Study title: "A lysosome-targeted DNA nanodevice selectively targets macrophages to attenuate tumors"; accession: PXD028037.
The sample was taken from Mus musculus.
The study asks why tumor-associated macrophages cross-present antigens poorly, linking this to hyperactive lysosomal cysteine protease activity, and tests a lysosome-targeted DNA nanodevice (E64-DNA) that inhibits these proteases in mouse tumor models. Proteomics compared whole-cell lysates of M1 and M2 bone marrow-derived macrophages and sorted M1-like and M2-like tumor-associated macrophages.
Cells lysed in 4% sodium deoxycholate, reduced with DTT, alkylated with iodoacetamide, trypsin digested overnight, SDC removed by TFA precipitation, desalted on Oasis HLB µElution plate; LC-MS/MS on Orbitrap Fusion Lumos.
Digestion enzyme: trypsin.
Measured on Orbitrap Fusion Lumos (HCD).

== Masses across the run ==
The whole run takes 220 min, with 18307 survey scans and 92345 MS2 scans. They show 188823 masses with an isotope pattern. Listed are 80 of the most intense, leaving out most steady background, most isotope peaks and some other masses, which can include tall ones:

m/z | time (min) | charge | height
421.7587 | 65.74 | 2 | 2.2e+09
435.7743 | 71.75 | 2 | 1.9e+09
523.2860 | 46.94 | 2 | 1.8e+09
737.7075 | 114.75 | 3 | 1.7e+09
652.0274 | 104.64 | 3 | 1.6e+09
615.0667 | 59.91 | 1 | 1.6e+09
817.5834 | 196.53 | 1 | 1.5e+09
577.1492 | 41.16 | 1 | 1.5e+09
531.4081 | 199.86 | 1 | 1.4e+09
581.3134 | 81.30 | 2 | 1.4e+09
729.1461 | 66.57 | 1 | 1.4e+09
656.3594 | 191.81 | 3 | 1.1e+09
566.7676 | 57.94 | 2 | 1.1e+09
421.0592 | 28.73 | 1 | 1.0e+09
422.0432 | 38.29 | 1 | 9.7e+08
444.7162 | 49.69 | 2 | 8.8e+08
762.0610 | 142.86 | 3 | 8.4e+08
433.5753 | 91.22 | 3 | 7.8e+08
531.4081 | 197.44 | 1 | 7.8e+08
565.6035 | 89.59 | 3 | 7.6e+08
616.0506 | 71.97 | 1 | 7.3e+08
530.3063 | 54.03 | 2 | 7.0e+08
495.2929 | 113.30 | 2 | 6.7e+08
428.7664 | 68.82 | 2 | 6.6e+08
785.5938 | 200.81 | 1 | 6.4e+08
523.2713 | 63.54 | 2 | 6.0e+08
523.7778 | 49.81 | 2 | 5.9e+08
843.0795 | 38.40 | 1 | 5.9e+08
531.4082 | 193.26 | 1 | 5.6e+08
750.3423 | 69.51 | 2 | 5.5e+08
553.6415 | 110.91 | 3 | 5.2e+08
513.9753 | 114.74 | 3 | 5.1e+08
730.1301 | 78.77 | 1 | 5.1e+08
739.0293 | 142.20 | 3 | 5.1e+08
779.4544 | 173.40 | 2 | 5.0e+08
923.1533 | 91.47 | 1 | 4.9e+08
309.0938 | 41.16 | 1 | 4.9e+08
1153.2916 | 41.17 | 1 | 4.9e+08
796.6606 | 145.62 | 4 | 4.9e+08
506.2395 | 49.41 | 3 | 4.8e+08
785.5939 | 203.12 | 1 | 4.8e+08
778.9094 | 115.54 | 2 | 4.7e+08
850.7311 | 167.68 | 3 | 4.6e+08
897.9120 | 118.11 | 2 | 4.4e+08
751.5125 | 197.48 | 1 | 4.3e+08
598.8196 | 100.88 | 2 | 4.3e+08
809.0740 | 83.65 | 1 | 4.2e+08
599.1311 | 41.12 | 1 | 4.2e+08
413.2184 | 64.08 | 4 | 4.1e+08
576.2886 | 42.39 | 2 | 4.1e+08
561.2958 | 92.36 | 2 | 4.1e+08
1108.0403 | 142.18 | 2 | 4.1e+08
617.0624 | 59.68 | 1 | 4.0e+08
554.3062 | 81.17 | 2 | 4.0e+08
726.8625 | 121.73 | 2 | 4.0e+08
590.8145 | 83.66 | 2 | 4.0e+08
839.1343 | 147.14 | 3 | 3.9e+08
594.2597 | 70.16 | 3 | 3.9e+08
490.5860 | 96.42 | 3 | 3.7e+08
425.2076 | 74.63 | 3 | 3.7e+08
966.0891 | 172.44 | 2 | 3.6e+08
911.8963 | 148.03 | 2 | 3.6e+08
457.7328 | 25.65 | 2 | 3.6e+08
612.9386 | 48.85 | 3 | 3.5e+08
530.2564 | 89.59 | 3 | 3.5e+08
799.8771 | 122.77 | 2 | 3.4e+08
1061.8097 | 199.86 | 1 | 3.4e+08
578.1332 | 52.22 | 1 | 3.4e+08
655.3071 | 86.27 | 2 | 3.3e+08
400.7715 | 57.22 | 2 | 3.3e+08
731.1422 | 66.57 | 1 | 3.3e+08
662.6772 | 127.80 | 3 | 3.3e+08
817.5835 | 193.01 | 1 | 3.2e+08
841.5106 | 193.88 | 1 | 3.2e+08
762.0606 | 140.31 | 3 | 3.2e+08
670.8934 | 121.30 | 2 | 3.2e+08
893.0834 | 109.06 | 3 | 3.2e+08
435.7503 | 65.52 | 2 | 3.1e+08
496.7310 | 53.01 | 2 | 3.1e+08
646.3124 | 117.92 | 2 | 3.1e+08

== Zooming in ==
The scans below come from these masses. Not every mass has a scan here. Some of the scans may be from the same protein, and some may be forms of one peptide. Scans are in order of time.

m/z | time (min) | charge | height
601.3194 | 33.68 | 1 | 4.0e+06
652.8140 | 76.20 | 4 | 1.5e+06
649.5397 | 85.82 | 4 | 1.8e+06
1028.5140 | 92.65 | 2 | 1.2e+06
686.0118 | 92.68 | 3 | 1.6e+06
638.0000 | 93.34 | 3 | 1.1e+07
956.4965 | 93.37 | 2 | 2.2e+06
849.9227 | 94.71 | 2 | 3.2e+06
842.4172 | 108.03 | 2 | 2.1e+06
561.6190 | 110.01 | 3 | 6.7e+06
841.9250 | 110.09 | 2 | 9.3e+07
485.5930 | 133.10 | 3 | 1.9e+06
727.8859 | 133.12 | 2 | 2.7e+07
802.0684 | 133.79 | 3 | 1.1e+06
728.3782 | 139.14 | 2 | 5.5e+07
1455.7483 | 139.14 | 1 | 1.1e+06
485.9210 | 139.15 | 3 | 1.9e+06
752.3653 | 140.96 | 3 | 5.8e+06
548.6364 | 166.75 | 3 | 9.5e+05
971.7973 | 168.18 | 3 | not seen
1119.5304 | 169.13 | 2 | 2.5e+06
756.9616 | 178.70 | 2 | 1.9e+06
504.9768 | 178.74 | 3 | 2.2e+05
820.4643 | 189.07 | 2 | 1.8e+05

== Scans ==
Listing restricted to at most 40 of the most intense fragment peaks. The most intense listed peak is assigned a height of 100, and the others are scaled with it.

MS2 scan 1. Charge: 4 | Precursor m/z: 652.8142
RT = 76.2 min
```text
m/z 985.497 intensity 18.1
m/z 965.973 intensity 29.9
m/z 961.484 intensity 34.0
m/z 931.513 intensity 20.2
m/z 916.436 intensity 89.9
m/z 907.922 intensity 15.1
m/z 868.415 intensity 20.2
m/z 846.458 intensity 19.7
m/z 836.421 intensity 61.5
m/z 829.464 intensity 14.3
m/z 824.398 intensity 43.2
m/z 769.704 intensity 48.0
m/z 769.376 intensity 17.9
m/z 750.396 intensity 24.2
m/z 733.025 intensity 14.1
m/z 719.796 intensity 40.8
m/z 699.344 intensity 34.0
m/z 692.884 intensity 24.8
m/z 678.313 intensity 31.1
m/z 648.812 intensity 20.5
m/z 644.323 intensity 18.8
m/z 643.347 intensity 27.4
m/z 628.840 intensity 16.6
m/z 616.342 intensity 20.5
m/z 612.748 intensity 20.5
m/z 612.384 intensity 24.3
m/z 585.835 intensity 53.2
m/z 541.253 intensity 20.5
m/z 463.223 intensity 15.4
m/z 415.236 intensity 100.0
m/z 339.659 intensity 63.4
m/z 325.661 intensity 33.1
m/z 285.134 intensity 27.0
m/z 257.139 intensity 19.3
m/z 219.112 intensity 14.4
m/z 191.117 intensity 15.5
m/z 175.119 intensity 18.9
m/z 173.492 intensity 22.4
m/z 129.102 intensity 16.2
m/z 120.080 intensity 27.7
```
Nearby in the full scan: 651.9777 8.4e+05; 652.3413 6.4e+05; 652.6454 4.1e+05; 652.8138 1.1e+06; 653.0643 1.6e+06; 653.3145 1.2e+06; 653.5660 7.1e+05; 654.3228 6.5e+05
Ranking:
  HFQAGHVC[Carbamidomethyl]GDDVDIIDGRPTGSVR | very high, 99%
Fragment annotation:
- 120.080: imm. F
- 175.119: y(1)
- 257.139: a(2)
- 285.134: b(2)
- 339.659: b(6)^2+
- 415.236: y(8)^2+
- 541.253: b(5)
- 585.835: y(11)^2+
- 612.748: b(11)^2+
- 616.342: y(6)
- 643.347: y(12)^2+
- 644.323: y(18)^3+
- 678.313: b(6)
- 692.884: y(13)^2+
- 719.796: b(13)^2+
- 750.396: y(14)^2+
- 824.398: y(23)^3+
- 829.464: y(8)
- 836.421: y(16)^2+
- 907.922: y(17)-NH3^2+
- 916.436: y(17)^2+
- 965.973: y(18)^2+

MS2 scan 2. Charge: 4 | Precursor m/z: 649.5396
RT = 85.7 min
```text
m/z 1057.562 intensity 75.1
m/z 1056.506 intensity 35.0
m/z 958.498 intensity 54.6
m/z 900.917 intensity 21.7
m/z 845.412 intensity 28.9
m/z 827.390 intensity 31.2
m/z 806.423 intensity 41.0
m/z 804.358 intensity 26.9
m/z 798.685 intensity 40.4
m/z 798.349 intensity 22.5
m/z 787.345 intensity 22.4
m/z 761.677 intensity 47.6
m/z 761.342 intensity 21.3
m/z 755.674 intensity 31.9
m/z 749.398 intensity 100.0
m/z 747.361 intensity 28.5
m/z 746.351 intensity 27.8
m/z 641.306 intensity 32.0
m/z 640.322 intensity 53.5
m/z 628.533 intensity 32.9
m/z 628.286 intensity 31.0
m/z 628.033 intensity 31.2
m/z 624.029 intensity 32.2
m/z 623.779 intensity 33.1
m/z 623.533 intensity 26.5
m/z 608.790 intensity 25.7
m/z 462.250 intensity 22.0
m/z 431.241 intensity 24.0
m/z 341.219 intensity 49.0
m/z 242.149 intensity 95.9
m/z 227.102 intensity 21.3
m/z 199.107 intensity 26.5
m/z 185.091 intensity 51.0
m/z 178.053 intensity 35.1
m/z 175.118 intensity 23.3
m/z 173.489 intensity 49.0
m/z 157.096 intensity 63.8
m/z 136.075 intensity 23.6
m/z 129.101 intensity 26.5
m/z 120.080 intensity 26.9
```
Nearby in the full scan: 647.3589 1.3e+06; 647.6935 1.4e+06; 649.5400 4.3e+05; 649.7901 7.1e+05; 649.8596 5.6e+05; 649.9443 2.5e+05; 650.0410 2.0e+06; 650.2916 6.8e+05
Ranking:
  SPENSGSHFC[Carbamidomethyl]YLTDNHTSVVGMR | high, 90%
Fragment annotation:
- 120.080: imm. F
- 136.075: imm. Y
- 157.096: a(2)
- 175.118: y(1)
- 185.091: b(2)
- 462.250: y(4)
- 608.790: y(11)^2+
- 749.398: y(7)
- 761.342: y(20)^3+
- 761.677: y(20)^3+ 13C
- 804.358: y(21)^3+

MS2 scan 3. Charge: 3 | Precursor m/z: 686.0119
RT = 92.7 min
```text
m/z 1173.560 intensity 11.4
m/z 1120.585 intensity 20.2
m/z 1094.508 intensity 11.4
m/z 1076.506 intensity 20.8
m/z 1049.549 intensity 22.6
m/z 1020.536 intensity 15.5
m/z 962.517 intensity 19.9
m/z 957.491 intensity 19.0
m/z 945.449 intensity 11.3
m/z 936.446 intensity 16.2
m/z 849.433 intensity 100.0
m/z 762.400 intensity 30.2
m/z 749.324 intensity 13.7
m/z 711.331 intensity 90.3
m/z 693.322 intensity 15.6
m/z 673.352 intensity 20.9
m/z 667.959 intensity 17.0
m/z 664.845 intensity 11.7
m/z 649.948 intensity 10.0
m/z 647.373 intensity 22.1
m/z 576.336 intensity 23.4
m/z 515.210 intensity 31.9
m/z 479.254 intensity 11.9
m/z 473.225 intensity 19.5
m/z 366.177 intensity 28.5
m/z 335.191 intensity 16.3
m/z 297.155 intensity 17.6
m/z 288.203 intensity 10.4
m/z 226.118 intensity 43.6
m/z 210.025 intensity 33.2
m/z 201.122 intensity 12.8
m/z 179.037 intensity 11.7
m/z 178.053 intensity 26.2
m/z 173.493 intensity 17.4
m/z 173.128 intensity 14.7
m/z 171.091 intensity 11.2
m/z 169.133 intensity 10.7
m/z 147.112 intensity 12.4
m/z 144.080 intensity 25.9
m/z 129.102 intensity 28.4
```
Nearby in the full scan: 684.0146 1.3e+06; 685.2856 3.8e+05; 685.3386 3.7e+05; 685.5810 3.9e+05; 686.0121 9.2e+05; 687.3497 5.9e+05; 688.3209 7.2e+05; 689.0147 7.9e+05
Ranking:
  SPSDQPVPQASISDAGALTSK | very high, 99%
Fragment annotation:
- 129.102: y(1)-H2O
- 147.112: y(1)
- 173.128: internal SI-CO
- 201.122: internal SI
- 226.118: internal QP
- 297.155: internal PQA
- 335.191: y(3)
- 515.210: b(5)
- 576.336: y(6)
- 647.373: y(7)
- 664.845: y(14)-NH3^2+
- 673.352: y(14)^2+
- 693.322: b(7)-H2O
- 711.331: b(7)
- 762.400: y(8)
- 849.433: y(9)
- 936.446: b(9)
- 962.517: y(10)
- 1049.549: y(11)
- 1076.506: b(11)-H2O
- 1094.508: b(11)
- 1120.585: y(12)

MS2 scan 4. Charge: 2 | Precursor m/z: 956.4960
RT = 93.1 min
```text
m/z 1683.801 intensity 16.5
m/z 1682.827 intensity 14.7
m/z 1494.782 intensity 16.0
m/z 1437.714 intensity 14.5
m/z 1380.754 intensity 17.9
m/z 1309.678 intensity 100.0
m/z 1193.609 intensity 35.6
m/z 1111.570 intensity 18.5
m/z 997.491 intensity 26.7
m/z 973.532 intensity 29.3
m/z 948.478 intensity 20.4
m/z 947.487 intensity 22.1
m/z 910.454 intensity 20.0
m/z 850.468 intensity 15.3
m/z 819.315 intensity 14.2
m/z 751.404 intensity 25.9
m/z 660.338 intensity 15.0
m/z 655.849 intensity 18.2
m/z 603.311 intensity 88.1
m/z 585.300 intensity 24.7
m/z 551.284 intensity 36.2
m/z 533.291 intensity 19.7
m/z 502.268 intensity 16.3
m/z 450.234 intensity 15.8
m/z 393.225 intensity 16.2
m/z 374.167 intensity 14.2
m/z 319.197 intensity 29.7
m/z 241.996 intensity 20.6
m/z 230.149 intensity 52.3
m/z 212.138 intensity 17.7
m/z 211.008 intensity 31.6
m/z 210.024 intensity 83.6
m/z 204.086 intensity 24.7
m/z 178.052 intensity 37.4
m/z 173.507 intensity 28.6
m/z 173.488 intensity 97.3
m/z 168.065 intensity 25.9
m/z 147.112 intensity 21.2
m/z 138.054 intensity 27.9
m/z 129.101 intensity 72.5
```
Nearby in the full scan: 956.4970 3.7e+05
Ranking:
  TKSTGGAPTFNVTVTMTAK | very high, 99%
Fragment annotation:
- 129.101: y(1)-H2O
- 147.112: y(1)
- 212.138: b(2)-H2O
- 230.149: b(2)
- 319.197: y(3)
- 450.234: y(4)
- 551.284: y(5)
- 585.300: b(7)-H2O
- 603.311: b(7)
- 660.338: internal PTFNVT
- 751.404: y(7)
- 850.468: y(8)
- 947.487: p-H2O^2+
- 948.478: b(10)
- 1111.570: y(10)
- 1309.678: y(12)
- 1437.714: y(14)
- 1494.782: y(15)
- 1682.827: y(17)

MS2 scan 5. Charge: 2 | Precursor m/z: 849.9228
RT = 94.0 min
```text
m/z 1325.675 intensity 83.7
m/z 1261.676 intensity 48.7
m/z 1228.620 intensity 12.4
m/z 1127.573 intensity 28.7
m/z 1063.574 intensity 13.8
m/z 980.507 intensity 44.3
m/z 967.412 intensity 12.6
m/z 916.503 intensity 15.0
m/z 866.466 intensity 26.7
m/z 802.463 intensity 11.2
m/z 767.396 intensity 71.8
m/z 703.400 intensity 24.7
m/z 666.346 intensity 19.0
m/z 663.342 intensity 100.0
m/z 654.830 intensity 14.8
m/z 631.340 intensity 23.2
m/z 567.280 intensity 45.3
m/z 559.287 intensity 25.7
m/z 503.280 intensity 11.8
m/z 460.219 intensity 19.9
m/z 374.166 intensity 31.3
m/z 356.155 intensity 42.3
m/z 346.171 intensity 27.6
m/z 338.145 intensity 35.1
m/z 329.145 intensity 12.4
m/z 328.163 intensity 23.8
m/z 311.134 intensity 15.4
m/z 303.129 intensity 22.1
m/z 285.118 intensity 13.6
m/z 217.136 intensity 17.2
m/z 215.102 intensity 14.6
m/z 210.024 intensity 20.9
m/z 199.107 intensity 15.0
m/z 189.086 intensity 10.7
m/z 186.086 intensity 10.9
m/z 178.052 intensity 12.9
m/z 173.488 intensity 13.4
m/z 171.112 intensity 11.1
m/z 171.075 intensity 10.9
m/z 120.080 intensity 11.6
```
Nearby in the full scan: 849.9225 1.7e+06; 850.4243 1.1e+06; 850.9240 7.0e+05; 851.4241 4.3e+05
Ranking:
  STGGAPTFNVTVTM[Oxidation]TAK | very high, 99%
Fragment annotation:
- 120.080: imm. F
- 171.075: b(2)-H2O
- 171.112: internal PT-CO
- 186.086: internal GGA
- 189.086: b(2)
- 199.107: internal PT
- 285.118: b(4)-H2O
- 303.129: b(4)
- 346.171: a(5)
- 356.155: b(5)-H2O
- 374.166: b(5)
- 460.219: internal PTFN
- 503.280: y(5)-CH4SO
- 559.287: internal PTFNV
- 567.280: y(5)
- 631.340: y(12)-CH4SO^2+
- 654.830: y(12)-NH3^2+
- 663.342: y(12)^2+
- 666.346: y(6)
- 703.400: y(7)-CH4SO
- 767.396: y(7)
- 802.463: y(8)-CH4SO
- 866.466: y(8)
- 916.503: y(9)-CH4SO
- 980.507: y(9)
- 1063.574: y(10)-CH4SO
- 1127.573: y(10)
- 1228.620: y(11)
- 1261.676: y(12)-CH4SO
- 1325.675: y(12)

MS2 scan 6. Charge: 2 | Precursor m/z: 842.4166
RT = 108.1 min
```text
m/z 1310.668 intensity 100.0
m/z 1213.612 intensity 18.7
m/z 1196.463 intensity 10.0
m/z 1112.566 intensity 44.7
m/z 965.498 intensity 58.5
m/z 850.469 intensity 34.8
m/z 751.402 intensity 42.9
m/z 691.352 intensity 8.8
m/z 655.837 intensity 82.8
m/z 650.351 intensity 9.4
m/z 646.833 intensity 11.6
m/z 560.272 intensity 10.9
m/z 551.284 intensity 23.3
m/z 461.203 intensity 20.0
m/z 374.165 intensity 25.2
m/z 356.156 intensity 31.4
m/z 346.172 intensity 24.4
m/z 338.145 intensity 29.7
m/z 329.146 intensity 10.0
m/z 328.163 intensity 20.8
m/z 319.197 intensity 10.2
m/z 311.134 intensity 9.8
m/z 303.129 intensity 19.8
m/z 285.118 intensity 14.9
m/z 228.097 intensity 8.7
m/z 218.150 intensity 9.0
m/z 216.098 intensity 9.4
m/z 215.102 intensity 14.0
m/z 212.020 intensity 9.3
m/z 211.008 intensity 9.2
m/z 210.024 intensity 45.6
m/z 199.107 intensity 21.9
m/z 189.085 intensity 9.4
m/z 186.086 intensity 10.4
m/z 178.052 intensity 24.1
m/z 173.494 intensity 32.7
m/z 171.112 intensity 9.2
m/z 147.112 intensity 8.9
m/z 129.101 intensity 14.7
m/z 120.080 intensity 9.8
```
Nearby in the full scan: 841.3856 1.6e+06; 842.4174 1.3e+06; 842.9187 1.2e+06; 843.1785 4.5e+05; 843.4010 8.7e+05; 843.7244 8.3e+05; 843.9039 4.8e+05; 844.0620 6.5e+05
Relative to scan 5, this peptide measures about 15.01 Da lighter. Recurring here: that scan's b(2), b(4) and b(5). Shifted by that mass, divided by the ion's charge: that scan's y(9) to 965.498, y(10) to 1112.566, y(11) to 1213.612, y(12) to 1310.668, y(12)^2+ to 655.837.
Ranking:
  STGGAPTFN[Deamidated]VTVTMTAK | very high, 99%
Fragment annotation:
- 120.080: imm. F
- 129.101: y(1)-H2O
- 147.112: y(1)
- 171.112: internal PT-CO
- 186.086: internal GGA
- 189.085: b(2)
- 199.107: internal PT
- 215.102: internal N[Deamidated]V
- 216.098: internal TGG
- 218.150: y(2)
- 228.097: b(3)-H2O
- 285.118: b(4)-H2O
- 303.129: b(4)
- 319.197: y(3)
- 346.172: a(5)
- 356.156: b(5)-H2O
- 374.165: b(5)
- 461.203: internal PTFN[Deamidated]
- 551.284: y(5)
- 560.272: internal PTFN[Deamidated]V
- 646.833: y(12)-H2O^2+
- 650.351: y(6)
- 655.837: y(12)^2+
- 691.352: y(13)^2+
- 751.402: y(7)
- 850.469: y(8)
- 965.498: y(9)
- 1112.566: y(10)
- 1213.612: y(11)
- 1310.668: y(12)

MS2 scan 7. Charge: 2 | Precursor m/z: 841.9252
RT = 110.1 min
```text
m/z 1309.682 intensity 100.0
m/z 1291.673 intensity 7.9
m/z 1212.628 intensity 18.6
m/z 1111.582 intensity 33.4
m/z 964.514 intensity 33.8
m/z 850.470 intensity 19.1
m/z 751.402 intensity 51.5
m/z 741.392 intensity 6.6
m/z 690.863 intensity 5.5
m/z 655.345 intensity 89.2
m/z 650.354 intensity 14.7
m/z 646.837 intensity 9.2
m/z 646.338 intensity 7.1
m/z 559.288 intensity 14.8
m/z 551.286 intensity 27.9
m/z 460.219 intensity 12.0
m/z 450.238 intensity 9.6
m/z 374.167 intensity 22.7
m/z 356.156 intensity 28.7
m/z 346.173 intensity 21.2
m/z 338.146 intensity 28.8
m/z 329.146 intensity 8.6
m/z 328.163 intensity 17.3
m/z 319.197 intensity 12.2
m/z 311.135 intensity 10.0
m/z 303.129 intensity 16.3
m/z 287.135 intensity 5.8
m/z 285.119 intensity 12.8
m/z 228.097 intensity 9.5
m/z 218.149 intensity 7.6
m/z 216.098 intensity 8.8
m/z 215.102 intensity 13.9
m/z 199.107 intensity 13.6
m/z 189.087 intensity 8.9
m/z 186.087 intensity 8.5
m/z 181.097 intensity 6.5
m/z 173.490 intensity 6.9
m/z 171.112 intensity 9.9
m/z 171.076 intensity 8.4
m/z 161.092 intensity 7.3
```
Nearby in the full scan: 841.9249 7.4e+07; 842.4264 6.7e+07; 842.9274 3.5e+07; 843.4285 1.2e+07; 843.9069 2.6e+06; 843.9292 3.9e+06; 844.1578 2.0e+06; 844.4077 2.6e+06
Against scan 6, this peptide measures about 0.98 Da lighter. The peaks in common include that scan's b(4), b(5), y(2), y(3), y(5), y(6), y(7) and y(8). Shifted by that mass, divided by the ion's charge: scan 6's y(9) to 964.514, y(10) to 1111.582, y(11) to 1212.628, y(12) to 1309.682, y(12)^2+ to 655.345.
Ranking:
  STGGAPTFNVTVTMTAK | very high, 99%
Fragment annotation:
- 161.092: a(2)
- 171.076: b(2)-H2O
- 171.112: internal PT-CO
- 181.097: internal PT-H2O
- 186.087: internal GGA
- 189.087: b(2)
- 199.107: internal PT
- 216.098: internal TGG
- 218.149: y(2)
- 228.097: b(3)-H2O
- 285.119: b(4)-H2O
- 287.135: internal TGGA
- 303.129: b(4)
- 319.197: y(3)
- 346.173: a(5)
- 356.156: b(5)-H2O
- 374.167: b(5)
- 450.238: y(4)
- 460.219: internal PTFN
- 551.286: y(5)
- 559.288: internal PTFNV
- 646.338: y(12)-H2O^2+
- 646.837: y(12)-NH3^2+
- 650.354: y(6)
- 655.345: y(12)^2+
- 690.863: y(13)^2+
- 751.402: y(7)
- 850.470: y(8)
- 964.514: y(9)
- 1111.582: y(10)
- 1212.628: y(11)
- 1291.673: y(12)-H2O
- 1309.682: y(12)

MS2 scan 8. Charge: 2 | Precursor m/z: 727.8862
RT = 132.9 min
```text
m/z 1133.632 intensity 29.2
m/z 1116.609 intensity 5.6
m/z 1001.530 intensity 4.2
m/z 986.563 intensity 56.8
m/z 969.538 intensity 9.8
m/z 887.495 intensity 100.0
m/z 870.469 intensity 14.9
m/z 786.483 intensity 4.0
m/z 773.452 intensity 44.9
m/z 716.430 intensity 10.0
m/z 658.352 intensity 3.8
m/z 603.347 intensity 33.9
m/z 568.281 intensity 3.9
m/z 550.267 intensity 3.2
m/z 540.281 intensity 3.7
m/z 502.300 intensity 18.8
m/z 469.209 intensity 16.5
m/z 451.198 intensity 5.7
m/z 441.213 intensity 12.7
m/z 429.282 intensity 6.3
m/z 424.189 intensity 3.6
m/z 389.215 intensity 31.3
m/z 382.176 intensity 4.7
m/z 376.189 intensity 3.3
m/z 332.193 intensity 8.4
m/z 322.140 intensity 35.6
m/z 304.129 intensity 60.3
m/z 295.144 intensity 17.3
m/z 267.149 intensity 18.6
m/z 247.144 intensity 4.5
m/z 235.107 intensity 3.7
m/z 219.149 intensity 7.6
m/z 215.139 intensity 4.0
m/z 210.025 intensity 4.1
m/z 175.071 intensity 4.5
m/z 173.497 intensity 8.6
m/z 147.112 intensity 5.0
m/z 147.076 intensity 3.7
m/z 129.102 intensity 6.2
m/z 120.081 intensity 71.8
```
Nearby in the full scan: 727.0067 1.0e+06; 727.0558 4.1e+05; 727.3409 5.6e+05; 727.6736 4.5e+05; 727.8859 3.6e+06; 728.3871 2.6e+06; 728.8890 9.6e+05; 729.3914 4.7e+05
Ranking:
  SSFFVNGLTLGGQK | very high, 99%
Fragment annotation:
- 120.081: imm. F
- 129.102: y(1)-H2O
- 147.076: a(2)
- 147.112: y(1)
- 175.071: b(2)
- 215.139: internal LT
- 219.149: internal FV-CO
- 235.107: internal SF
- 247.144: internal FV
- 267.149: internal FF-CO
- 295.144: internal FF
- 304.129: b(3)-H2O
- 322.140: b(3)
- 332.193: y(3)
- 382.176: internal SFF
- 389.215: y(4)
- 441.213: a(4)
- 451.198: b(4)-H2O
- 469.209: b(4)
- 502.300: y(5)
- 540.281: a(5)
- 550.267: b(5)-H2O
- 568.281: b(5)
- 603.347: y(6)
- 716.430: y(7)
- 773.452: y(8)
- 870.469: y(9)-NH3
- 887.495: y(9)
- 969.538: y(10)-NH3
- 986.563: y(10)
- 1116.609: y(11)-NH3
- 1133.632: y(11)

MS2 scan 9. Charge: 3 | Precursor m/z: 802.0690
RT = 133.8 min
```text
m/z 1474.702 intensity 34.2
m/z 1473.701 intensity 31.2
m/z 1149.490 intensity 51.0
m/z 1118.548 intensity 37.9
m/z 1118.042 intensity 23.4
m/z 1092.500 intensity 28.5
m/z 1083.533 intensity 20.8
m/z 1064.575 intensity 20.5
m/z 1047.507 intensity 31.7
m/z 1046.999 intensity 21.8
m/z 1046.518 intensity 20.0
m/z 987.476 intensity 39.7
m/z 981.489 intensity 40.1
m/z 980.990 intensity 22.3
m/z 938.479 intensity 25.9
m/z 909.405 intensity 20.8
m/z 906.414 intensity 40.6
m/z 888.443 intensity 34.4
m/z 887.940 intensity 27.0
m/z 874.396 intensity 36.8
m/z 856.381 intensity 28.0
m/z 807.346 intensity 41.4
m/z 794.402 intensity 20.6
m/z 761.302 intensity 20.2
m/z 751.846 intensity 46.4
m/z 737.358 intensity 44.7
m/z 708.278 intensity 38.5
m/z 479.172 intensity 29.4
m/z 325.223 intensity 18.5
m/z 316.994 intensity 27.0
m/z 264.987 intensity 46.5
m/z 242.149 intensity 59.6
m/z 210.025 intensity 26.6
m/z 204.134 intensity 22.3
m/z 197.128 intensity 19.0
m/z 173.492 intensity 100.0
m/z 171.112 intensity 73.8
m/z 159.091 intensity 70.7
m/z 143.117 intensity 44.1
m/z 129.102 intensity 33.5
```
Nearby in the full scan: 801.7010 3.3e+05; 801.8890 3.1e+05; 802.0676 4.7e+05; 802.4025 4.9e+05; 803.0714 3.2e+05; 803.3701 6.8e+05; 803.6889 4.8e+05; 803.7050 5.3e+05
Ranking:
  VAAAMSVTSIPVKPEDMWSAEGK | high, 90%
Fragment annotation:
- 129.102: y(1)-H2O
- 143.117: a(2)
- 159.091: imm. W
- 171.112: b(2)
- 204.134: y(2)
- 242.149: b(3)
- 325.223: internal PVK
- 737.358: y(13)^2+
- 887.940: y(16)^2+
- 888.443: y(16)^2+ 13C
- 980.990: y(18)^2+
- 981.489: y(18)^2+ 13C
- 1046.518: y(19)^2+
- 1092.500: b(21)-NH3^2+
- 1149.490: y(10)
- 1473.701: y(13)
- 1474.702: y(13) 13C

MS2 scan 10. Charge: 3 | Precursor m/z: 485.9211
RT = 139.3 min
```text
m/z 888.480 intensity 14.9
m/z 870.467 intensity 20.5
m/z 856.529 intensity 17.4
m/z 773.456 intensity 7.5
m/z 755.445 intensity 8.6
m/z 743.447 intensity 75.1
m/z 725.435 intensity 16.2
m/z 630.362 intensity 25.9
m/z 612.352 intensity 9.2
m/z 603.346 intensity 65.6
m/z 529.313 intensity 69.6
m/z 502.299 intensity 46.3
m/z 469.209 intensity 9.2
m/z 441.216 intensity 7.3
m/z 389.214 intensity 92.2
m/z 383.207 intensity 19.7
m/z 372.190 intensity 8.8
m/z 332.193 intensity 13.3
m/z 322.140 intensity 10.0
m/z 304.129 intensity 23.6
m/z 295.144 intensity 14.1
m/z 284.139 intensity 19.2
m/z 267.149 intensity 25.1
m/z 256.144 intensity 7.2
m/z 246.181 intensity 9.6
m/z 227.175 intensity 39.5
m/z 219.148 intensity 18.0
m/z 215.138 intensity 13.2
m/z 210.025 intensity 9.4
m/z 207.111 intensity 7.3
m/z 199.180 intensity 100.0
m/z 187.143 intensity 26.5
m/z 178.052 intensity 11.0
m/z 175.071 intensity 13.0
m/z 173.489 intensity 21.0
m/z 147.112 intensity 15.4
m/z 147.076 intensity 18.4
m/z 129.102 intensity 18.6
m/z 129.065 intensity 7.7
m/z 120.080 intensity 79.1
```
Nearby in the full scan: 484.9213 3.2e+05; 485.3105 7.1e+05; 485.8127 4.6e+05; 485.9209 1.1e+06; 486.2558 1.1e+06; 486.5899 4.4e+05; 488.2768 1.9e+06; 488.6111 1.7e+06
Compared with scan 8, the neutral mass is about 0.98 Da heavier. Recurring here: that scan's b(3), b(4), y(1), y(3), y(4), y(5), y(6) and y(8). Moved by the same mass: scan 8's y(9) to 888.480.
Ranking:
  SSFFVN[Deamidated]GLTLGGQK | very high, 99%
Fragment annotation:
- 120.080: imm. F
- 129.102: y(1)-H2O
- 147.076: a(2)
- 147.112: y(1)
- 175.071: b(2)
- 187.143: internal LT-CO
- 215.138: internal LT
- 267.149: internal FF-CO
- 295.144: internal FF
- 304.129: b(3)-H2O
- 322.140: b(3)
- 332.193: y(3)
- 372.190: y(4)-NH3
- 389.214: y(4)
- 441.216: a(4)
- 469.209: b(4)
- 502.299: y(5)
- 603.346: y(6)
- 755.445: y(8)-H2O
- 773.456: y(8)
- 870.467: y(9)-H2O
- 888.480: y(9)

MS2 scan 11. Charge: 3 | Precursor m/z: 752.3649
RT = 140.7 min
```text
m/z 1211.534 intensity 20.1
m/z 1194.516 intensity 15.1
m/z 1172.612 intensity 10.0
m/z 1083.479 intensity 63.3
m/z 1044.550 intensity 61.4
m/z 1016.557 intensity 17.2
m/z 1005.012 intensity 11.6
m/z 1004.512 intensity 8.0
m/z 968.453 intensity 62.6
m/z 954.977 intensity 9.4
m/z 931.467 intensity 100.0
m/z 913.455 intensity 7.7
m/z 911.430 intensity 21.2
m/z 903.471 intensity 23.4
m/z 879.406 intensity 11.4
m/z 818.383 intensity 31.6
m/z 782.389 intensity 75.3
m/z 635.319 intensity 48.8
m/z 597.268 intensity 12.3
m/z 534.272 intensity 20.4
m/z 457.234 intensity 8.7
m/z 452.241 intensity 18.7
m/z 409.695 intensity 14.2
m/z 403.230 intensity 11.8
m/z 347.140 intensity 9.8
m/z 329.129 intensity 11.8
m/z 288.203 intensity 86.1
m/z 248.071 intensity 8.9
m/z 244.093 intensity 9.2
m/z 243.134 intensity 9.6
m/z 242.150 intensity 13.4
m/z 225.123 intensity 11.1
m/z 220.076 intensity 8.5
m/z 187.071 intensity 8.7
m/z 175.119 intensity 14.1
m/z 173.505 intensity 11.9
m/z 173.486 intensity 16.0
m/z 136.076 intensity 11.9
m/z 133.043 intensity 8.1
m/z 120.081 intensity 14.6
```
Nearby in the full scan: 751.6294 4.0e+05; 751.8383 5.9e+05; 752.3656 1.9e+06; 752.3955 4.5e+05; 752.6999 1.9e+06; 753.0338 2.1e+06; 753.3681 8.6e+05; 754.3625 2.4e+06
Ranking:
  C[Carbamidomethyl]SVIRDSLLQDGEFTMDLR | very high, 99%
Fragment annotation:
- 120.081: imm. F
- 133.043: a(1)
- 175.119: y(1)
- 187.071: internal GE
- 220.076: a(2)
- 242.150: internal LQ
- 244.093: internal QD
- 248.071: b(2)
- 288.203: y(2)
- 329.129: b(3)-H2O
- 347.140: b(3)
- 403.230: y(3)
- 409.695: b(7)^2+
- 457.234: b(8)-H2O^2+
- 534.272: y(4)
- 597.268: y(10)-H2O^2+
- 635.319: y(5)
- 782.389: y(6)
- 818.383: b(7)
- 903.471: a(8)
- 911.430: y(7)
- 913.455: b(8)-H2O
- 931.467: b(8)
- 954.977: y(16)^2+
- 968.453: y(8)
- 1004.512: y(17)^2+
- 1005.012: y(17)^2+ 13C
- 1016.557: a(9)
- 1044.550: b(9)
- 1083.479: y(9)
- 1172.612: b(10)
- 1194.516: y(10)-NH3
- 1211.534: y(10)

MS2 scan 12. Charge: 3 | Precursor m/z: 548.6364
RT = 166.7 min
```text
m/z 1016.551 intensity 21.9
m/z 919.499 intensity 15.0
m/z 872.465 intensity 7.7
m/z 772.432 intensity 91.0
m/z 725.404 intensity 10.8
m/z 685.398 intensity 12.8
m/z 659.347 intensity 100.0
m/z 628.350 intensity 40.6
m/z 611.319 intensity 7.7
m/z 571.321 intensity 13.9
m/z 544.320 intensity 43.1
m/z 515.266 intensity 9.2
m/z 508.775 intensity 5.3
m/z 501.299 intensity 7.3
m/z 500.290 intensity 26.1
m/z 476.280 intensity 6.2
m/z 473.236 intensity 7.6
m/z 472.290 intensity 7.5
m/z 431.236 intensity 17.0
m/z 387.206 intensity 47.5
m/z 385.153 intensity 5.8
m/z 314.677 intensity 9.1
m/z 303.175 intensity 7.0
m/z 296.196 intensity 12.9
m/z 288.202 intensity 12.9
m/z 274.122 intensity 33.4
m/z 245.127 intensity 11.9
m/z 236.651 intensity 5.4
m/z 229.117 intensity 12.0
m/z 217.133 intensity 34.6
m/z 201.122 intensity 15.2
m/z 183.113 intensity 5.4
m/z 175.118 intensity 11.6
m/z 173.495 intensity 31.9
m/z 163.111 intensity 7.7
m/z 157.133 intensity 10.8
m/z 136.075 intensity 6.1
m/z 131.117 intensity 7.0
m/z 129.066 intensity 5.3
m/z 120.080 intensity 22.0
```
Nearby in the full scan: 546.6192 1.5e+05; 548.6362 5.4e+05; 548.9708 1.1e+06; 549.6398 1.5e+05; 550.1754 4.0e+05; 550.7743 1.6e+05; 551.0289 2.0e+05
Ranking:
  LC[Carbamidomethyl]LIQPFIDLQQR | very high, 99%
Fragment annotation:
- 120.080: imm. F
- 175.118: y(1)
- 201.122: internal ID-CO
- 217.133: internal PF-CO
- 229.117: internal ID
- 245.127: internal PF
- 274.122: b(2)
- 303.175: y(2)
- 387.206: b(3)
- 431.236: y(3)
- 473.236: internal PFID
- 500.290: b(4)
- 508.775: y(8)^2+
- 515.266: internal C[Carbamidomethyl]LIQ
- 544.320: y(4)
- 611.319: b(5)-NH3
- 628.350: b(5)
- 659.347: y(5)
- 725.404: b(6)
- 772.432: y(6)
- 872.465: b(7)
- 919.499: y(7)
- 1016.551: y(8)

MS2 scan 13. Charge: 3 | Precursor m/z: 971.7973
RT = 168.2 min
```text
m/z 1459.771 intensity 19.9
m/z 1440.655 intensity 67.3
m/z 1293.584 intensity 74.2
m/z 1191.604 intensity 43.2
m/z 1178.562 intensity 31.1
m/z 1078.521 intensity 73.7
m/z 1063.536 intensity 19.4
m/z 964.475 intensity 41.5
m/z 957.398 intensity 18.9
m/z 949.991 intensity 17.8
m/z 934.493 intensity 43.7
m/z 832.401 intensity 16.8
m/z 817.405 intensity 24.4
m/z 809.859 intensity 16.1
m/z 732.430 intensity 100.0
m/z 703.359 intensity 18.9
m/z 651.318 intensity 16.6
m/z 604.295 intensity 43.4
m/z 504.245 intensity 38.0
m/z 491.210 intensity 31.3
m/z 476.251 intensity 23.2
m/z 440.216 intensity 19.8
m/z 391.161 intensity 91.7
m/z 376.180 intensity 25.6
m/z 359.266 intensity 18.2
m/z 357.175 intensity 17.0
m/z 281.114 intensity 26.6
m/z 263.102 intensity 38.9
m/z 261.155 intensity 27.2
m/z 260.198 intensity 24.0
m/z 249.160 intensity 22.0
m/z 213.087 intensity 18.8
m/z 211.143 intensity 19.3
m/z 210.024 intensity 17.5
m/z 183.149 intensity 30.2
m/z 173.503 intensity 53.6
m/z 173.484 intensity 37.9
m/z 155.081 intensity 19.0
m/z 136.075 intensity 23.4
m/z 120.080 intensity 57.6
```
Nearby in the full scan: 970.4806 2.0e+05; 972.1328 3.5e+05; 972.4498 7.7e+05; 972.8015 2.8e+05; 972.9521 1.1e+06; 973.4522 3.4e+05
Ranking:
  IYSDSEFSSPDVQGPIINFNVLDDGGK | high, 90%
Fragment annotation:
- 120.080: imm. F
- 136.075: imm. Y
- 249.160: a(2)
- 261.155: y(3)
- 376.180: y(4)
- 440.216: internal PDVQ
- 491.210: y(5)
- 604.295: y(6)
- 703.359: y(7)
- 817.405: y(8)
- 964.475: y(9)
- 1078.521: y(10)
- 1191.604: y(11)

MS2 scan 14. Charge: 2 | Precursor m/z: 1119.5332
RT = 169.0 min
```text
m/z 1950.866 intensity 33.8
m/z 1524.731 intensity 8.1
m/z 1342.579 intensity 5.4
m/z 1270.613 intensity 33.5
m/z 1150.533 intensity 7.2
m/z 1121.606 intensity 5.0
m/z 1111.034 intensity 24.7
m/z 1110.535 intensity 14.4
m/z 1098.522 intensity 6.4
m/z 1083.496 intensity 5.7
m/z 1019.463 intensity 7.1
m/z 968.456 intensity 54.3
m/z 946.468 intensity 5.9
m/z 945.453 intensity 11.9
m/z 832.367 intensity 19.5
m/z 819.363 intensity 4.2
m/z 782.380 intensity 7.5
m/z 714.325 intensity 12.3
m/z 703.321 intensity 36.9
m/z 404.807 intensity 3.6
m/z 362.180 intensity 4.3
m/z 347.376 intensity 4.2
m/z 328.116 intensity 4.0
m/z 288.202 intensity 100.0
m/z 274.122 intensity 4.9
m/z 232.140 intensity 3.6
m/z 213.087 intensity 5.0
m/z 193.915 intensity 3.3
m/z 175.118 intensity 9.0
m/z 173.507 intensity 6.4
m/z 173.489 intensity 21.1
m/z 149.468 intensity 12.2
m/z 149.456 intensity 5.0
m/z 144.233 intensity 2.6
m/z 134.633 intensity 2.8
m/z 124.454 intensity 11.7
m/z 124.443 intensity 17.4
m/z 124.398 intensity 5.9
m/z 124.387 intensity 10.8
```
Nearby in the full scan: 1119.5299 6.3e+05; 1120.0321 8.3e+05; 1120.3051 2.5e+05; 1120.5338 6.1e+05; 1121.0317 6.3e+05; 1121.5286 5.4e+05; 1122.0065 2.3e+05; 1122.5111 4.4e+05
Ranking:
  C[Pyro-carbamidomethyl]SVIRDSLLQDGEFTMDLR | very low, 35%
Fragment annotation:
- 175.118: y(1)
- 288.202: y(2)
- 714.325: b(6)
- 782.380: y(6)
- 946.468: y(16)-NH3^2+
- 968.456: y(8)
- 1083.496: y(9)
- 1110.535: p-H2O^2+
- 1111.034: p-NH3^2+
- 1270.613: b(11)
- 1524.731: y(13)
- 1950.866: b(17)

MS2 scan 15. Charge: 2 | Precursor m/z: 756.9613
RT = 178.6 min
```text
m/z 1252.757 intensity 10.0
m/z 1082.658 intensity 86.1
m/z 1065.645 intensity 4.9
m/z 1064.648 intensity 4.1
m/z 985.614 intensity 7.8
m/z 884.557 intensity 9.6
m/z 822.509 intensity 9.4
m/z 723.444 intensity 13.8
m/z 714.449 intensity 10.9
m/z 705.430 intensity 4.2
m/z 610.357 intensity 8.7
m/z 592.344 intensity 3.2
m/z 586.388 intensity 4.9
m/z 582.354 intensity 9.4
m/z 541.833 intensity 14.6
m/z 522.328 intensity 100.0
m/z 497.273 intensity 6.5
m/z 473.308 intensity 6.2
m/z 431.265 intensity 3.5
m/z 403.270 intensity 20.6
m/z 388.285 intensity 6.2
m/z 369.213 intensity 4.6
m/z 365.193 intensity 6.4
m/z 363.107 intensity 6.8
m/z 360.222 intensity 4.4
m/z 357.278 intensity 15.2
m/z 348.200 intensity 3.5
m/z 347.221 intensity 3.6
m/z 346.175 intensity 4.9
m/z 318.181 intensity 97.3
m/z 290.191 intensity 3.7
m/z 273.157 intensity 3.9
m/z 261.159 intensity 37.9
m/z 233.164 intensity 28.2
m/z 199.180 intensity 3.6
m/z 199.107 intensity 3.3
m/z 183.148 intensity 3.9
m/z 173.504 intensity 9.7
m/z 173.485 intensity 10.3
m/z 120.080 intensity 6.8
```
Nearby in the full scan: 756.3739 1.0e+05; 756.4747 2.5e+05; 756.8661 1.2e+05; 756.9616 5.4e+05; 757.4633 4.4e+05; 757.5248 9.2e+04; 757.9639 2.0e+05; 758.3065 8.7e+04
Ranking:
  IFGLPTGLGALLVNK | very high, 99%
Fragment annotation:
- 120.080: imm. F
- 199.107: internal PT
- 233.164: a(2)
- 261.159: b(2)
- 290.191: a(3)
- 318.181: b(3)
- 360.222: y(3)
- 369.213: internal GLPT
- 403.270: a(4)
- 431.265: b(4)
- 473.308: y(4)
- 497.273: internal PTGLGA
- 541.833: y(11)^2+
- 586.388: y(5)
- 714.449: y(7)
- 884.557: y(9)
- 985.614: y(10)
- 1064.648: y(11)-H2O
- 1065.645: y(11)-NH3
- 1082.658: y(11)
- 1252.757: b(13)

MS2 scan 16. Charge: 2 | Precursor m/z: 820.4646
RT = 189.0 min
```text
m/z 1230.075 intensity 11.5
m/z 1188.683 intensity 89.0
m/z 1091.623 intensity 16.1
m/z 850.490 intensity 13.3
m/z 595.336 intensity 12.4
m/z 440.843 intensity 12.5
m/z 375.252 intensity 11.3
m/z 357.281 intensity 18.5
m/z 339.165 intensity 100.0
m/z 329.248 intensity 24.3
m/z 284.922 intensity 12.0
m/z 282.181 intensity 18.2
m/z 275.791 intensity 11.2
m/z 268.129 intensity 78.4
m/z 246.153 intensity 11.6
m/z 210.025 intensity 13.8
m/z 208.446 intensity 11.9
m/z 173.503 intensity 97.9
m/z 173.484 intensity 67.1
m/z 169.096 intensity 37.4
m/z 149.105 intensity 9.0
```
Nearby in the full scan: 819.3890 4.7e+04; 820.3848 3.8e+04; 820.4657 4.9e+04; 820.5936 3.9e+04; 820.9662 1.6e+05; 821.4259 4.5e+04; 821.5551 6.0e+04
Ranking:
  [Acetyl]-GAPALPQIWQLYLK | high, 90%
Fragment annotation:
- 169.096: internal AP
- 268.129: b(3)
- 282.181: internal PAL
- 339.165: b(4)
- 1091.623: y(8)
- 1188.683: y(9)

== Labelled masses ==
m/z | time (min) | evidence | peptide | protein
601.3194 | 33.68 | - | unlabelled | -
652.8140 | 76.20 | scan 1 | HFQAGHVC[Carbamidomethyl]GDDVDIIDGRPTGSVR | Mocos
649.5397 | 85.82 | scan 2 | SPENSGSHFC[Carbamidomethyl]YLTDNHTSVVGMR | Mocos
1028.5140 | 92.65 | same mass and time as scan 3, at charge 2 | SPSDQPVPQASISDAGALTSK | Mocos
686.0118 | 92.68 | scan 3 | SPSDQPVPQASISDAGALTSK | Mocos
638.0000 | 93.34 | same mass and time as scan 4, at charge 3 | TKSTGGAPTFNVTVTMTAK | Pfn1
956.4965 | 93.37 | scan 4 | TKSTGGAPTFNVTVTMTAK | Pfn1
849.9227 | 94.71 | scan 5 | STGGAPTFNVTVTM[Oxidation]TAK | Pfn1
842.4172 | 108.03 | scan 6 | STGGAPTFN[Deamidated]VTVTMTAK | Pfn1
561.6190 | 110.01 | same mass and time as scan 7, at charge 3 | STGGAPTFNVTVTMTAK | Pfn1
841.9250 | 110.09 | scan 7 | STGGAPTFNVTVTMTAK | Pfn1
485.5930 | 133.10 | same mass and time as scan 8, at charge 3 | SSFFVNGLTLGGQK | Pfn1
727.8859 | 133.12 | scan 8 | SSFFVNGLTLGGQK | Pfn1
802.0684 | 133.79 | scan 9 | VAAAMSVTSIPVKPEDMWSAEGK | Mocos
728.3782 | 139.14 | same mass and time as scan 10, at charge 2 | SSFFVN[Deamidated]GLTLGGQK | Pfn1
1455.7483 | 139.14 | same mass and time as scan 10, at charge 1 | SSFFVN[Deamidated]GLTLGGQK | Pfn1
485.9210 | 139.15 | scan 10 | SSFFVN[Deamidated]GLTLGGQK | Pfn1
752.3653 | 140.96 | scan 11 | C[Carbamidomethyl]SVIRDSLLQDGEFTMDLR | Pfn1
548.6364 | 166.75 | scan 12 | LC[Carbamidomethyl]LIQPFIDLQQR | Mocos
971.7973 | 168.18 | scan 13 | IYSDSEFSSPDVQGPIINFNVLDDGGK | Mocos
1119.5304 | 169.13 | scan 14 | C[Pyro-carbamidomethyl]SVIRDSLLQDGEFTMDLR (only a guess) | Pfn1, if the peptide is right
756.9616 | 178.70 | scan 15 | IFGLPTGLGALLVNK | Mocos
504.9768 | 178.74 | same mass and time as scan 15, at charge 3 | IFGLPTGLGALLVNK | Mocos
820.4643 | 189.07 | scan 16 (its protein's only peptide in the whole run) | [Acetyl]-GAPALPQIWQLYLK | Birc5 (rests on one peptide)

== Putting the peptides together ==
- Scans 1, 2, 3, 9, 12, 13 and 15: 7 peptides of Molybdenum cofactor sulfurase (Mocos, Q14CH1). These scans cover residues 137-159, 161-183, 265-279, 374-400, 443-466, 492-512 and 622-634 of its 862 residues.
- Scans 4, 5, 6, 7, 8, 10 and 11: 4 peptides of Profilin-1 (Pfn1, P62962). These scans cover residues 57-108 of its 140 residues. Scan 14 may belong here too.